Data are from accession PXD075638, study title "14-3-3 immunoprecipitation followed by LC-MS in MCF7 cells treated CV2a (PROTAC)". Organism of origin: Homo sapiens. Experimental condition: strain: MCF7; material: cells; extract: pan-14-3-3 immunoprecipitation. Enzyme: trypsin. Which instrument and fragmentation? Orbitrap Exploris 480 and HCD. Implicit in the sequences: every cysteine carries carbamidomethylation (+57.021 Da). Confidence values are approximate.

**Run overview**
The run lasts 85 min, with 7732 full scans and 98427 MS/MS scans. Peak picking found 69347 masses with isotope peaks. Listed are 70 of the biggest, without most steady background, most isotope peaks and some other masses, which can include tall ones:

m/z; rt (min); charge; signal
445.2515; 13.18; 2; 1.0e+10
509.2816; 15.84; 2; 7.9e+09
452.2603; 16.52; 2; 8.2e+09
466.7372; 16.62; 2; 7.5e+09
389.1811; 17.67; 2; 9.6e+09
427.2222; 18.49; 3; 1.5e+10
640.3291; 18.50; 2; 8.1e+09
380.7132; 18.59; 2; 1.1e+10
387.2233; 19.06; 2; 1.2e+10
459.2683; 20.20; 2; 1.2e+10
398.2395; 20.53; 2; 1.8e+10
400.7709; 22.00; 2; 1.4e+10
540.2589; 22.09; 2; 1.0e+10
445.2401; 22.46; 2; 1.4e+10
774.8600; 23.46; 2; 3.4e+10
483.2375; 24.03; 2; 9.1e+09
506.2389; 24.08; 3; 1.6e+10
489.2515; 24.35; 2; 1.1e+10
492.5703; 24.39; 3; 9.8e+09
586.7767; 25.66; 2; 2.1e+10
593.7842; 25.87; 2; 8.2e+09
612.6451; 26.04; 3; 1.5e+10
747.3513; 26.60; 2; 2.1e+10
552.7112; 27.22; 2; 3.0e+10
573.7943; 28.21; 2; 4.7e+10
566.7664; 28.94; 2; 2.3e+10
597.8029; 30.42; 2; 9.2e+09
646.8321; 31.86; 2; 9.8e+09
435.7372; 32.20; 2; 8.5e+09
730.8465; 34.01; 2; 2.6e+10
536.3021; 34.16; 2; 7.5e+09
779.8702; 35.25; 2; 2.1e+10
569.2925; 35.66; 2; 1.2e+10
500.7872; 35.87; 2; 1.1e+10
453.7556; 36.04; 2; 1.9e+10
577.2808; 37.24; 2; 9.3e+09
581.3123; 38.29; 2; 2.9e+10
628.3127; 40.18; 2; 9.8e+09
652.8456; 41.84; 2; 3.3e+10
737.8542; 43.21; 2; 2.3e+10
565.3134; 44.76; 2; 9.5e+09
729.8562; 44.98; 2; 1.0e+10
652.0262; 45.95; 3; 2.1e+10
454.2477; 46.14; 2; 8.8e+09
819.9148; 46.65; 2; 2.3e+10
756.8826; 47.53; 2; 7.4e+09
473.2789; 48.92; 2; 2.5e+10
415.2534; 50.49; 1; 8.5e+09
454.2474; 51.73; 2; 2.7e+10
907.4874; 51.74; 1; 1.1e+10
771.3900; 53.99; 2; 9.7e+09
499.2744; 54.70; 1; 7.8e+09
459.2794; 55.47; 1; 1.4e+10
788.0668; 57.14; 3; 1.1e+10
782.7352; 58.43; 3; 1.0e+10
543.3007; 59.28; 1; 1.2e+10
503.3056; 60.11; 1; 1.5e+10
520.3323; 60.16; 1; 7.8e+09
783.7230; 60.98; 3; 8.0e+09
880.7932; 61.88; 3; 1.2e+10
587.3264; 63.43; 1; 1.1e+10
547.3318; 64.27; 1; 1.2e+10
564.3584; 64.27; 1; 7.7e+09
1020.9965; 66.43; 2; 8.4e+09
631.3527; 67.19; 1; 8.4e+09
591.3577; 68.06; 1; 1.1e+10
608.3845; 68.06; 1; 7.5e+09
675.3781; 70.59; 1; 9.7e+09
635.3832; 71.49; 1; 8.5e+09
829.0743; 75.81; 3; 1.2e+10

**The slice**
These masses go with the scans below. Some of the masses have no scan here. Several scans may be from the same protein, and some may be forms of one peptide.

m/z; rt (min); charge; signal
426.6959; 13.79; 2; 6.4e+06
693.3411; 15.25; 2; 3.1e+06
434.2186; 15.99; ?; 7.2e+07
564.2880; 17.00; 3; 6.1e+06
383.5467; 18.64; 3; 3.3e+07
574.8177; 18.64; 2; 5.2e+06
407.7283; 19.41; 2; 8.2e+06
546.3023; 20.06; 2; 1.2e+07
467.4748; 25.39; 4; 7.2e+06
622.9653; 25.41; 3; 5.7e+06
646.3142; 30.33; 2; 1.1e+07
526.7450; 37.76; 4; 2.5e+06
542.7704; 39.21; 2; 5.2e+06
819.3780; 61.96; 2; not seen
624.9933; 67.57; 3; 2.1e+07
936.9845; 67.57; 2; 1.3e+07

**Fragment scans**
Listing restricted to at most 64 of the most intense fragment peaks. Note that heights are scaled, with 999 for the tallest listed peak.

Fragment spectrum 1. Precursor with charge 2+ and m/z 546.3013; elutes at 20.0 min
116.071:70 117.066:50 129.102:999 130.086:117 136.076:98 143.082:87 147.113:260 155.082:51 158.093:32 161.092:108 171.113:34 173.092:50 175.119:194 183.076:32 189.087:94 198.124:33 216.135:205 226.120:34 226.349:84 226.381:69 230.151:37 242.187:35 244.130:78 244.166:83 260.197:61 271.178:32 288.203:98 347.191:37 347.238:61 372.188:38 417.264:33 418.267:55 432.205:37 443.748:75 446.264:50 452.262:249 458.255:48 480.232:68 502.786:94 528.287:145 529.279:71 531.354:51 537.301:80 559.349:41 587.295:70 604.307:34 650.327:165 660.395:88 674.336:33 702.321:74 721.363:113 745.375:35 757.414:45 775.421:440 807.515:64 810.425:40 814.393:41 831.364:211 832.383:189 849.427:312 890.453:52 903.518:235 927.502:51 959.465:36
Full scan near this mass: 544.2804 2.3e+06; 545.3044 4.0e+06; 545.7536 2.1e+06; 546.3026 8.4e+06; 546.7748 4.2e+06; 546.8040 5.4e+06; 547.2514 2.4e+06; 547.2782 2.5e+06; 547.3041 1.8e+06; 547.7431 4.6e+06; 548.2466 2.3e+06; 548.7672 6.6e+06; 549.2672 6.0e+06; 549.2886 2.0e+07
Assignments:
| m/z | ion |
|---|---|
| 147.113 | y1 +K |
| 260.197 | y2 +L |
| 418.267 | y4 +AS |
| 531.354 | y5 +L |
| 660.395 | y6 +E |
| 775.421 | y7 +D |
| 903.518 | y8 +K |
| 452.262 | y8++ |
| 502.786 | y9++ +T |
| 189.087 | b2 +ST |
| 432.205 | b4 +KD |
| 674.336 | b6 +EL |
| 745.375 | b7 +A |
| 129.102 | y1-H2O |
| 130.086 | y1-NH3 |
| 242.187 | y2-H2O |
| 757.414 | y7-H2O |
| 443.748 | y8-NH3++ |
| 814.393 | b8-H2O |
| 161.092 | a2 |
| 537.301 | parent-H2O++ |
Ranking: {"STKDELASLK": "firm"}
From: a variant or close relative of Liprin-beta-1 (PPFIBP1, Q86W92)

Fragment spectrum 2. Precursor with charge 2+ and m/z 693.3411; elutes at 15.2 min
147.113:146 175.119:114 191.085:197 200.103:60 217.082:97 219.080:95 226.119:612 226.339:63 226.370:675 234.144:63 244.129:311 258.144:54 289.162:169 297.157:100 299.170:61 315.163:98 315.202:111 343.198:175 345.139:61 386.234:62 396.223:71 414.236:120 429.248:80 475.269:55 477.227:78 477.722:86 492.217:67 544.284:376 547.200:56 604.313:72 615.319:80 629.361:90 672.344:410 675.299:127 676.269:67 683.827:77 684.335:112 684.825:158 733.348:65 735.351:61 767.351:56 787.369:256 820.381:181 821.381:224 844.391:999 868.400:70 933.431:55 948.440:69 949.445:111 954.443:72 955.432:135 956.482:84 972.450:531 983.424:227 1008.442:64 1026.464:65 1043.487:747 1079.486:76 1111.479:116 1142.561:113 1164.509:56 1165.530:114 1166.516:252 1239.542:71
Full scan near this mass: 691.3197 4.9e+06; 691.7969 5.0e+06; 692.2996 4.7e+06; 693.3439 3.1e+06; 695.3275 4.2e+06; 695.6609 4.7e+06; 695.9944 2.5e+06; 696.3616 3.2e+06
Assignments:
| m/z | ion |
|---|---|
| 175.119 | y1 +R |
| 289.162 | y2 +N |
| 544.284 | y5 +PAS |
| 615.319 | y6 +A |
| 672.344 | y7 +G |
| 787.369 | y8 +N[Deamidated] |
| 844.391 | y9 +G |
| 972.450 | y10 +Q |
| 1043.487 | y11 +A |
| 1142.561 | y12 +V |
| 244.129 | b3 +GSV |
| 343.198 | b4 +V |
| 414.236 | b5 +A |
| 954.443 | y10-H2O |
| 955.432 | y10-NH3 |
| 477.722 | y10-H2O++ |
| 1026.464 | y11-NH3 |
| 226.119 | b3-H2O |
| 396.223 | b5-H2O |
| 315.202 | a4 |
| 684.335 | parent-H2O++ |
| 684.825 | parent-NH3++ |
| 200.103 | internal AQ |
| 297.157 | internal GAPA |
| 299.170 | internal VAQ |
Ranking: {"GSVVAQGN[Deamidated]GAPASNR": "firm"}
From: Adiponectin receptor protein 1 (ADIPOR1, Q96A54)

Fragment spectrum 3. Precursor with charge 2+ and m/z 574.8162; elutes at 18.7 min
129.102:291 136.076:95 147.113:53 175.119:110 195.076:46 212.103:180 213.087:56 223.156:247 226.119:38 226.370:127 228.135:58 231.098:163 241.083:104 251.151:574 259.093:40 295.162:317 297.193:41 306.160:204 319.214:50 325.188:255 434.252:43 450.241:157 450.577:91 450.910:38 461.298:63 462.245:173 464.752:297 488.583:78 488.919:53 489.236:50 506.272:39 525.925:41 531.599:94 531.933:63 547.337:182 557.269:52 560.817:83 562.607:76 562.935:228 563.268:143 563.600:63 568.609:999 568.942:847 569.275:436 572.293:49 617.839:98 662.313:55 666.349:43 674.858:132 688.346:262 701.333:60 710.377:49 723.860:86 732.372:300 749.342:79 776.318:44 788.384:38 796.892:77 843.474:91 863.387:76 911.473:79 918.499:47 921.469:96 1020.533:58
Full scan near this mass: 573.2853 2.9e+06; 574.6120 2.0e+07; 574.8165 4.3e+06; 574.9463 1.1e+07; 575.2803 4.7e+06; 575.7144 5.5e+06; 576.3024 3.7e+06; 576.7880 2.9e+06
Assignments:
| m/z | ion |
|---|---|
| 175.119 | y1 +R |
| 306.160 | y2 +M |
| 688.346 | y6 |
| 1020.533 | y9 +GFK |
| 843.474 | b8 |
Ranking: {"KGFKPGLDMR": "good"}
From: Liprin-beta-1 (PPFIBP1, Q86W92)

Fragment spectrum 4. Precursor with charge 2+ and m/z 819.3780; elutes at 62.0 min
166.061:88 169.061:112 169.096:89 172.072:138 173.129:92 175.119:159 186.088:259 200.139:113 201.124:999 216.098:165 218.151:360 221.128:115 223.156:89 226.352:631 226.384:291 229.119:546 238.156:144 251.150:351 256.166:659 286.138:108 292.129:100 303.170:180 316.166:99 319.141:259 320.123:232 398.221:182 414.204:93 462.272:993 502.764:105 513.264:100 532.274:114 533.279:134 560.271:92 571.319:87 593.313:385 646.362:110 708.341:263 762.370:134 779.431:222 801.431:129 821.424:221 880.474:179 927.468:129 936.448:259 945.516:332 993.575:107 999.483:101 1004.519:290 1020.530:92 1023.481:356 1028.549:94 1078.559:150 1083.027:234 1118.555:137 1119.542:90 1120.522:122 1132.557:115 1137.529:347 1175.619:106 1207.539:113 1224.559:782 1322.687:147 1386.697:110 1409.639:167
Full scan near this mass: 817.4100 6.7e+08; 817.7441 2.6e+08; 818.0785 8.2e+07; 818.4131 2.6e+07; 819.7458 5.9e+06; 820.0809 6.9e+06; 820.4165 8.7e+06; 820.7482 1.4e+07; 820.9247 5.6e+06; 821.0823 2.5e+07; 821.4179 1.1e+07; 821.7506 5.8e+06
Assignments:
| m/z | ion |
|---|---|
| 218.151 | y2 +AK |
| 462.272 | y4 +PF |
| 593.313 | y5 +M |
| 708.341 | y6 +D |
| 821.424 | y7 +L |
| 936.448 | y8 +D |
| 1023.481 | y9 +S |
| 1137.529 | y10 +N |
| 1224.559 | y11 +S |
| 1409.639 | y13 +GQ |
| 229.119 | b2 +DL |
| 286.138 | b3 +G |
| 200.139 | y2-H2O |
| 1207.539 | y11-NH3 |
| 201.124 | a2 |
| 186.088 | internal GQ |
| 216.098 | internal QS |
| 316.166 | internal PFA |
Ranking: {"DLGQSNSDLDMPFAK": "firm"}
From: Liprin-beta-1 (PPFIBP1, Q86W92)

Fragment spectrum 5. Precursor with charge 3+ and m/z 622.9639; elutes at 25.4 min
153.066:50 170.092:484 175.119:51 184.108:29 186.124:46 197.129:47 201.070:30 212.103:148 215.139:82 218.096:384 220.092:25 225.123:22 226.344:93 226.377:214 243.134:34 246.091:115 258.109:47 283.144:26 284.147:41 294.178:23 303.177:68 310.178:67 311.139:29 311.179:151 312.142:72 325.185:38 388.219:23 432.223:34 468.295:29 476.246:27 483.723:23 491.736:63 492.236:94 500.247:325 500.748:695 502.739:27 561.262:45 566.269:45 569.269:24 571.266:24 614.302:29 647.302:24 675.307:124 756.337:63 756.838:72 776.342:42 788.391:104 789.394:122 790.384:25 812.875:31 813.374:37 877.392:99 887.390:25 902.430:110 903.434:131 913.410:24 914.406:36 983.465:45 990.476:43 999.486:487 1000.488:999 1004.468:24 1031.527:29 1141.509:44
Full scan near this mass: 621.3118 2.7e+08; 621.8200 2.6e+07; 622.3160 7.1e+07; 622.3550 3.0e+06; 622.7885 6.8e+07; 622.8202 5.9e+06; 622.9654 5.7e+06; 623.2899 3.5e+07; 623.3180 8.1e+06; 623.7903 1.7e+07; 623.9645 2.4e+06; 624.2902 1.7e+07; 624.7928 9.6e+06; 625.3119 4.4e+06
Assignments:
| m/z | ion |
|---|---|
| 175.119 | y1 +R |
| 887.390 | y7 |
| 569.269 | y9++ +HL |
| 756.337 | y13++ |
| 812.875 | y14++ +L |
| 243.134 | b2 +EL |
| 491.736 | y8-H2O++ |
| 225.123 | b2-H2O |
| 215.139 | a2 |
| 756.838 | y13++ isotope |
| 813.374 | y14++ isotope |
Ranking: {"ELLSDTAHLNETHCAR": "good"}
From: Melanophilin (MLPH, Q9BV36)

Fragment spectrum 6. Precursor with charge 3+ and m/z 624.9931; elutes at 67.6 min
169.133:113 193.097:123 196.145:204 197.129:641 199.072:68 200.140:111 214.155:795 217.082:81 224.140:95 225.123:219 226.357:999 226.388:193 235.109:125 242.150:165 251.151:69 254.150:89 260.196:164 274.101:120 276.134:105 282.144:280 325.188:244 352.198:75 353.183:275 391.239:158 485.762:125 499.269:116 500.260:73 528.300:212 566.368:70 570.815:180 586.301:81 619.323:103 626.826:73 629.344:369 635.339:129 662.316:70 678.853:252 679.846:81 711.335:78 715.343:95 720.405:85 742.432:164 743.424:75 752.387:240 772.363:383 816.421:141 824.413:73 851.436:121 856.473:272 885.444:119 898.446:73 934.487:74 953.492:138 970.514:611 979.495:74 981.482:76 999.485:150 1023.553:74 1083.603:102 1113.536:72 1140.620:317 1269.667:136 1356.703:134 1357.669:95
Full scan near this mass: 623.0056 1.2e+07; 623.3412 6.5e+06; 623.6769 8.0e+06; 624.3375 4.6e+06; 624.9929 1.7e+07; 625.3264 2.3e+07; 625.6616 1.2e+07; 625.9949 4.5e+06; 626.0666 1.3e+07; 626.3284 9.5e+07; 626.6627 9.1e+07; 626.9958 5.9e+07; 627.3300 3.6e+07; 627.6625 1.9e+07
Assignments:
| m/z | ion |
|---|---|
| 260.196 | y2 +LK |
| 391.239 | y3 +M |
| 528.300 | y4 +H |
| 629.344 | y5 +T |
| 742.432 | y6 +L |
| 856.473 | y7 +N |
| 970.514 | y8 +N |
| 485.762 | y8++ |
| 1083.603 | y9 +I |
| 1140.620 | y10 +G |
| 570.815 | y10++ |
| 1269.667 | y11 +E |
| 635.339 | y11++ |
| 1356.703 | y12 +S |
| 678.853 | y12++ |
| 752.387 | y13++ +F |
| 816.421 | y15++ +GA |
| 242.150 | b2 +QI |
| 953.492 | y8-NH3 |
| 626.826 | y11-NH3++ |
| 224.140 | b2-H2O |
| 225.123 | b2-NH3 |
| 282.144 | b3-NH3 |
| 352.198 | b4-H2O |
| 353.183 | b4-NH3 |
| 499.269 | b5-H2O |
| 586.301 | b6-H2O |
| 715.343 | b7-H2O |
| 772.363 | b8-H2O |
| 885.444 | b9-H2O |
| 999.485 | b10-H2O |
| 1113.536 | b11-H2O |
| 214.155 | a2 |
| 619.323 | parent-NH3+++ |
| 199.072 | internal SE-H2O |
| 217.082 | internal SE |
| 235.109 | internal FS |
| 276.134 | internal GAF |
Ranking: {"QIGAFSEGINNLTHMLK": "firm"}
From: Liprin-beta-1 (PPFIBP1, Q86W92)

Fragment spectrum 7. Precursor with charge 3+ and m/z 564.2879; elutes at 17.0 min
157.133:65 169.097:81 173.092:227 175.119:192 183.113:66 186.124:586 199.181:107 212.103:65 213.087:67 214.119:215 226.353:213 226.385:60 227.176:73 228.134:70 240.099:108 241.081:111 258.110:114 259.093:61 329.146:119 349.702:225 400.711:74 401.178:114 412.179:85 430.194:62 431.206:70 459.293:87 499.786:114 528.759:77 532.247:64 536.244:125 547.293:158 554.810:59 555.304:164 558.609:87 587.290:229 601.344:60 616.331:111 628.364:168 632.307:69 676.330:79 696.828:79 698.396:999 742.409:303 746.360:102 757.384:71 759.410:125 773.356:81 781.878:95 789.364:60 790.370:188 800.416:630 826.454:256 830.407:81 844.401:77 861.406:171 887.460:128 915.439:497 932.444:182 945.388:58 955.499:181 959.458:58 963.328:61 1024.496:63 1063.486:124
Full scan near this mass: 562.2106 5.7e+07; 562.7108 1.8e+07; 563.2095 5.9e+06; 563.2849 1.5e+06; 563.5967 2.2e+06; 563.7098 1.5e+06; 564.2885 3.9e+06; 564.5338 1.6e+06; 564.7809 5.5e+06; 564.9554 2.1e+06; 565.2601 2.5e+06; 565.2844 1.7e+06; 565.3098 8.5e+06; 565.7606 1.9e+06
Assignments:
| m/z | ion |
|---|---|
| 175.119 | y1 +R |
| 676.330 | y5 |
| 790.370 | y6 +N |
| 861.406 | y7 +A |
| 431.206 | y7++ |
| 932.444 | y8 +A |
| 1063.486 | y9 +M |
| 532.247 | y9++ |
| 632.307 | y11++ +SL |
| 696.828 | y12++ +E |
| 746.360 | y13++ +V |
| 781.878 | y14++ +A |
| 628.364 | b6 |
| 759.410 | b7 +M |
| 183.113 | b2-NH3 |
| 558.609 | parent-NH3+++ |
Ranking: {"KAVESLMAANEEKDR": "firm"}
From: Liprin-beta-1 (PPFIBP1, Q86W92)

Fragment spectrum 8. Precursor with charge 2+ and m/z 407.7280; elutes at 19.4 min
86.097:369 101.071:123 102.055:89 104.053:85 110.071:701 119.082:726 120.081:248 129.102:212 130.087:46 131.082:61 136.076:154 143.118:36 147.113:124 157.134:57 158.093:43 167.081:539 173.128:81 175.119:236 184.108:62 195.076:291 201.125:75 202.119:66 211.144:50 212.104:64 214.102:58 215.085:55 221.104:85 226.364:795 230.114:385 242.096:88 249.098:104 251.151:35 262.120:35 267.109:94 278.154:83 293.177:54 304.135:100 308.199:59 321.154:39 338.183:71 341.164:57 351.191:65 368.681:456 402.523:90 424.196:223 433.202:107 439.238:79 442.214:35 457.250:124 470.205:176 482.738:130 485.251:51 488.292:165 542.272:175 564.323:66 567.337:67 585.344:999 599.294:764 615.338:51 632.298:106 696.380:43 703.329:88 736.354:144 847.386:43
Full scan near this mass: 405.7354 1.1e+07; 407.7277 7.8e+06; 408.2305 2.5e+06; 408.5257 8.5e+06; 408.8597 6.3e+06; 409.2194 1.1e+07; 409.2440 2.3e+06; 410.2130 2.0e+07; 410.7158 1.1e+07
Assignments:
| m/z | ion |
|---|---|
| 147.113 | y1 +K |
| 278.154 | y2 +M |
| 488.292 | y4 +PL |
| 585.344 | y5 +P |
| 293.177 | y5++ |
| 230.114 | b2 +TQ |
| 129.102 | y1-H2O |
| 130.087 | y1-NH3 |
| 696.380 | y6-NH3 |
| 212.104 | b2-H2O |
| 202.119 | a2 |
| 308.199 | internal PPL |
| 439.238 | internal PPLM |
| 86.097 | imm(L/I) |
| 101.071 | imm(Q) |
| 104.053 | imm(M) |
Ranking: {"TQPPLMK": "good"}
From: Actin-related protein 10 (ACTR10, Q9NZ32)
Probable second peptide in the scan: QMVEHGGFYR (3+), giving y1 175.119, y2 338.183, y3 485.251, y4 542.272, y5 599.294, y6 736.354

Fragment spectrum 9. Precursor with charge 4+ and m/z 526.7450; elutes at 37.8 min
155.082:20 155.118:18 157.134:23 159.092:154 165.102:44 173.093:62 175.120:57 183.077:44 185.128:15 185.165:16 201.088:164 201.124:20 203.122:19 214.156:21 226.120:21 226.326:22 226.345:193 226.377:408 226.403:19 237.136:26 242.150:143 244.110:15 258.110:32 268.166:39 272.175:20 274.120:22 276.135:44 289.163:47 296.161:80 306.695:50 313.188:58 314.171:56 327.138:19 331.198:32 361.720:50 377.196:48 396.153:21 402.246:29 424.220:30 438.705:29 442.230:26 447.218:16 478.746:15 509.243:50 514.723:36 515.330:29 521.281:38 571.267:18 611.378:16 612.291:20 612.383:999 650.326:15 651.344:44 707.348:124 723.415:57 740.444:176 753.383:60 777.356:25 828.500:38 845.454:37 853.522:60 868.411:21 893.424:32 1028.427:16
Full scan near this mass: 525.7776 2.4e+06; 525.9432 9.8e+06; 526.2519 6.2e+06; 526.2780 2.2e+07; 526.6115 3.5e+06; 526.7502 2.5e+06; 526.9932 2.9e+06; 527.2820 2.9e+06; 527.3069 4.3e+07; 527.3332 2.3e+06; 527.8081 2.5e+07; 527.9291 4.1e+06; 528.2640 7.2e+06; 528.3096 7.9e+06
Assignments:
| m/z | ion |
|---|---|
| 175.120 | y1 +R |
| 753.383 | y6 |
| 377.196 | y6++ |
| 868.411 | y7 +D |
| 514.723 | y8++ +C |
| 571.267 | y9++ +I |
| 237.136 | b2 +VH |
| 777.356 | b7 |
| 159.092 | imm(W) |
Ranking: {"VHPEEQGWICDPCHLAR": "good"}
From: Melanophilin (MLPH, Q9BV36)
Probable second peptide in the scan: ASWGEFQAR (2+), giving y4 521.281, y5 650.326, y6 707.348, y7 893.424

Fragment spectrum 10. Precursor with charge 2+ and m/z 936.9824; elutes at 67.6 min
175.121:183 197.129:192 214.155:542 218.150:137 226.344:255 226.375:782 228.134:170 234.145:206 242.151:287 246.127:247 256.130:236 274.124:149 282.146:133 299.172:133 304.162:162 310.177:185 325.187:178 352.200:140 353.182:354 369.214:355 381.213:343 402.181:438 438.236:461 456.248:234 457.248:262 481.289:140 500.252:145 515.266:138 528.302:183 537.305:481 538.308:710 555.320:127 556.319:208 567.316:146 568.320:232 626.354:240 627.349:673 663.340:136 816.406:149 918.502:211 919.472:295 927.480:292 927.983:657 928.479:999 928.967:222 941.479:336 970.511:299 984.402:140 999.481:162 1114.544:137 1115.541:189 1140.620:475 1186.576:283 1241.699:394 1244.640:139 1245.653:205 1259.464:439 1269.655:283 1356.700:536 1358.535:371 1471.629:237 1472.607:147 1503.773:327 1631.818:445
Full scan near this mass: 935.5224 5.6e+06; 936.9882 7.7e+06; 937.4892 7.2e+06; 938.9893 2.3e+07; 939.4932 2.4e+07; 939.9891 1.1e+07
The same neutral mass as scan 6, in a different charge state and at about the same time. Shared peaks include scan 6's b2, y4, y8, y10, y11, y12 and y15++.
Assignments:
| m/z | ion |
|---|---|
| 528.302 | y4 |
| 970.511 | y8 |
| 1140.620 | y10 +GI |
| 1269.655 | y11 +E |
| 1356.700 | y12 +S |
| 1503.773 | y13 +F |
| 1631.818 | y15 +GA |
| 816.406 | y15++ |
| 242.151 | b2 +QI |
| 299.172 | b3 +G |
| 1244.640 | b12 |
| 282.146 | b3-NH3 |
| 352.200 | b4-H2O |
| 353.182 | b4-NH3 |
| 500.252 | b5-NH3 |
| 999.481 | b10-H2O |
| 214.155 | a2 |
| 927.983 | parent-H2O++ |
| 928.479 | parent-NH3++ |
| 1245.653 | b12 isotope |
Ranking: {"QIGAFSEGINNLTHMLK": "firm"}
From: Liprin-beta-1 (PPFIBP1, Q86W92)

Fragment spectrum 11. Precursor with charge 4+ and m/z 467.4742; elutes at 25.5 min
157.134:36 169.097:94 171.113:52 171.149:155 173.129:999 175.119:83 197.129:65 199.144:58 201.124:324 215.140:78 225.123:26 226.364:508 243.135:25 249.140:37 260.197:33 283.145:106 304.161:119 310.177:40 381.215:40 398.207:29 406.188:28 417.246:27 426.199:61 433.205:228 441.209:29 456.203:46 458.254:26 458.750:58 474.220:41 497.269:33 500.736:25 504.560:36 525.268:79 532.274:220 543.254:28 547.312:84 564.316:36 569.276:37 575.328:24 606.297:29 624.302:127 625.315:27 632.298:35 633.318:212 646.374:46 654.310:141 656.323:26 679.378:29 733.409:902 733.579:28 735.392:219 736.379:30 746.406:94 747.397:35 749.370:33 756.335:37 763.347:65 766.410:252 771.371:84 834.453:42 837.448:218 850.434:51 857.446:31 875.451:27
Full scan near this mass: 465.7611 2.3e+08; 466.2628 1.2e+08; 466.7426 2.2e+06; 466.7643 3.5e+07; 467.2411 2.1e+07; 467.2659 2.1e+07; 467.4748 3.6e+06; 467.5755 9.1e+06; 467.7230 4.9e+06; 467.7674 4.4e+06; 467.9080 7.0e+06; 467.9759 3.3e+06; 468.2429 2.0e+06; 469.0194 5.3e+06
Same neutral mass as scan 5, in a different charge state and at about the same time. Recurring here: scan 5's b2, y1 and y13++.
Assignments:
| m/z | ion |
|---|---|
| 175.119 | y1 +R |
| 406.188 | y3 +CA |
| 543.254 | y4 +H |
| 500.736 | y8++ |
| 756.335 | y13++ |
| 504.560 | y13+++ |
| 243.135 | b2 +EL |
| 225.123 | b2-H2O |
| 654.310 | b12-NH3++ |
| 215.140 | a2 |
Ranking: {"ELLSDTAHLNETHCAR": "good"}
From: Melanophilin (MLPH, Q9BV36)

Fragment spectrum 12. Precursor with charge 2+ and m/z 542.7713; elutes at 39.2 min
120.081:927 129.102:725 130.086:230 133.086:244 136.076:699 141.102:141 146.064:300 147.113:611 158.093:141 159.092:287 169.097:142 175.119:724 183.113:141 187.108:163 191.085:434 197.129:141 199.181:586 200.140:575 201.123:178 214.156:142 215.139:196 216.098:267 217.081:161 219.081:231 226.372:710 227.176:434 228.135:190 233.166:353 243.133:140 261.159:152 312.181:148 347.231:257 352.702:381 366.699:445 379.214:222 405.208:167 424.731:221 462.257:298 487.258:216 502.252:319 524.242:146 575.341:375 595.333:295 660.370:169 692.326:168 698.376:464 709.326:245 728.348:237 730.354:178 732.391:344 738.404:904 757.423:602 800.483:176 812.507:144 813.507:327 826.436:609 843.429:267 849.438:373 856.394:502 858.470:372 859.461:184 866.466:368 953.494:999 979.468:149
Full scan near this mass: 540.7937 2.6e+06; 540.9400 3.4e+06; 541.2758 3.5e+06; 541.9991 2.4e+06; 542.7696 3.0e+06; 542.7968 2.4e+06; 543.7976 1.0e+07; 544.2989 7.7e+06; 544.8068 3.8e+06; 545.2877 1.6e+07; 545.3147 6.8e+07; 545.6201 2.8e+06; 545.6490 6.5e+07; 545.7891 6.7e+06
Assignments:
| m/z | ion |
|---|---|
| 147.113 | y1 +K |
| 347.231 | y3 +SL |
| 462.257 | y4 +D |
| 575.341 | y5 +L |
| 738.404 | y6 +Y |
| 866.466 | y7 +Q |
| 953.494 | y8 +S |
| 219.081 | b2 +MS |
| 129.102 | y1-H2O |
| 130.086 | y1-NH3 |
| 849.438 | y7-NH3 |
| 424.731 | y7-H2O++ |
| 191.085 | a2 |
| 136.076 | imm(Y) |
Ranking: {"MSQYLDSLK": "firm"}
From: NADH-cytochrome b5 reductase 1 (CYB5R1, Q9UHQ9)

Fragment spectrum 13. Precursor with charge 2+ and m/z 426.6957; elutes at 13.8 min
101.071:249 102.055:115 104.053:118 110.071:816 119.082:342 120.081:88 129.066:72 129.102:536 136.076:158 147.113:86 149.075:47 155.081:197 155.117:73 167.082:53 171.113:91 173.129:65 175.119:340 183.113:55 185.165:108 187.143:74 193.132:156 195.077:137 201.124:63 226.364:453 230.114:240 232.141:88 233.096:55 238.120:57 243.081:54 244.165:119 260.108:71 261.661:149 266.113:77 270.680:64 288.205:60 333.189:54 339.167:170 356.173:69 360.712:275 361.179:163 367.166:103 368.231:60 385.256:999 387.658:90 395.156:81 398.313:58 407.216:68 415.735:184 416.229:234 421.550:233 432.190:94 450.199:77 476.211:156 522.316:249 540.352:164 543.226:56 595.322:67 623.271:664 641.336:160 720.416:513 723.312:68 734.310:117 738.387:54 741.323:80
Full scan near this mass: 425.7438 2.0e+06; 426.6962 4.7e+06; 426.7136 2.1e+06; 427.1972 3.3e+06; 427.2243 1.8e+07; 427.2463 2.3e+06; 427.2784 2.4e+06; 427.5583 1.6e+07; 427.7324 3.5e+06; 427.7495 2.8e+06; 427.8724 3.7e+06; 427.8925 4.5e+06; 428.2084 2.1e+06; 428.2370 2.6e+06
Assignments:
| m/z | ion |
|---|---|
| 175.119 | y1 +R |
| 232.141 | y2 +G |
| 361.179 | y3 +E |
| 476.211 | y4 +D |
| 230.114 | b2 +TQ |
| 734.310 | y6-NH3 |
| 367.166 | y6-H2O++ |
| 101.071 | imm(Q) |
| 102.055 | imm(E) |
| 120.081 | imm(F) |
Ranking: {"TQFDEGR": "firm"}
From: Liprin-beta-1 (PPFIBP1, Q86W92)

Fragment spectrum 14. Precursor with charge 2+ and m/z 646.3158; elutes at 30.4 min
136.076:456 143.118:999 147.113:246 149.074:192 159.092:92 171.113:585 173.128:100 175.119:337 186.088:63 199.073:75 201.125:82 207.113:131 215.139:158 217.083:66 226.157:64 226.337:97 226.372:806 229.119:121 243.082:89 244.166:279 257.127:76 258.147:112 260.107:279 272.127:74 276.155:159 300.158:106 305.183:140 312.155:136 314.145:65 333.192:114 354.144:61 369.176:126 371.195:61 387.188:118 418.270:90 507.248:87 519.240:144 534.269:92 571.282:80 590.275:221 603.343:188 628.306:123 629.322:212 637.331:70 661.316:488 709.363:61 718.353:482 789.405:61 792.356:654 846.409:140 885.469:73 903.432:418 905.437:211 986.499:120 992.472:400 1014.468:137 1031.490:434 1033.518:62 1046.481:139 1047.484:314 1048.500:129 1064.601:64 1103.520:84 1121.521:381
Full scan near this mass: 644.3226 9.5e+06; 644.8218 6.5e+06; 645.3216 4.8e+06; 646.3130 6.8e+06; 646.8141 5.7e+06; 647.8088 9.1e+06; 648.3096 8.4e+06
Assignments:
| m/z | ion |
|---|---|
| 147.113 | y1 +K |
| 276.155 | y2 +E |
| 519.240 | y4 +NE |
| 590.275 | y5 +A |
| 661.316 | y6 +A |
| 792.356 | y7 +M |
| 905.437 | y8 +L |
| 992.472 | y9 +S |
| 1121.521 | y10 +E |
| 171.113 | b2 +AV |
| 300.158 | b3 +E |
| 387.188 | b4 +S |
| 258.147 | y2-H2O |
| 369.176 | b4-H2O |
| 143.118 | a2 |
| 257.127 | internal AAN |
Ranking: {"AVESLMAANEEK": "firm"}
From: Liprin-beta-1 (PPFIBP1, Q86W92)

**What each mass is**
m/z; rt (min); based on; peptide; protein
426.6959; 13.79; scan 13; TQFDEGR; PPFIBP1
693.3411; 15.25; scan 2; GSVVAQGN[Deamidated]GAPASNR; ADIPOR1
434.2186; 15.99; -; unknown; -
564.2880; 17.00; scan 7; KAVESLMAANEEKDR; PPFIBP1
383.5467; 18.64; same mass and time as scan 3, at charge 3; KGFKPGLDMR; PPFIBP1
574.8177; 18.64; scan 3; KGFKPGLDMR; PPFIBP1
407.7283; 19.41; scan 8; TQPPLMK; ACTR10
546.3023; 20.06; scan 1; STKDELASLK; a variant or close relative of PPFIBP1
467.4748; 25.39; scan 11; ELLSDTAHLNETHCAR; MLPH
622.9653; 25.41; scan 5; ELLSDTAHLNETHCAR; MLPH
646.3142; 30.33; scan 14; AVESLMAANEEK; PPFIBP1
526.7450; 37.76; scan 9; VHPEEQGWICDPCHLAR; MLPH
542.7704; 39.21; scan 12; MSQYLDSLK; CYB5R1
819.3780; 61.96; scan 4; DLGQSNSDLDMPFAK; PPFIBP1
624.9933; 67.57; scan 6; QIGAFSEGINNLTHMLK; PPFIBP1
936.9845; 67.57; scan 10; QIGAFSEGINNLTHMLK; PPFIBP1

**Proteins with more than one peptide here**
- Scans 1, 3, 4, 6, 7, 10, 13 and 14: 7 peptides of Liprin-beta-1 (PPFIBP1, Q86W92) or of its close relatives.
- Scans 5, 9 and 11: 2 peptides of Melanophilin (MLPH, Q9BV36). These scans cover residues 51-66 and 95-111 of its 600 residues.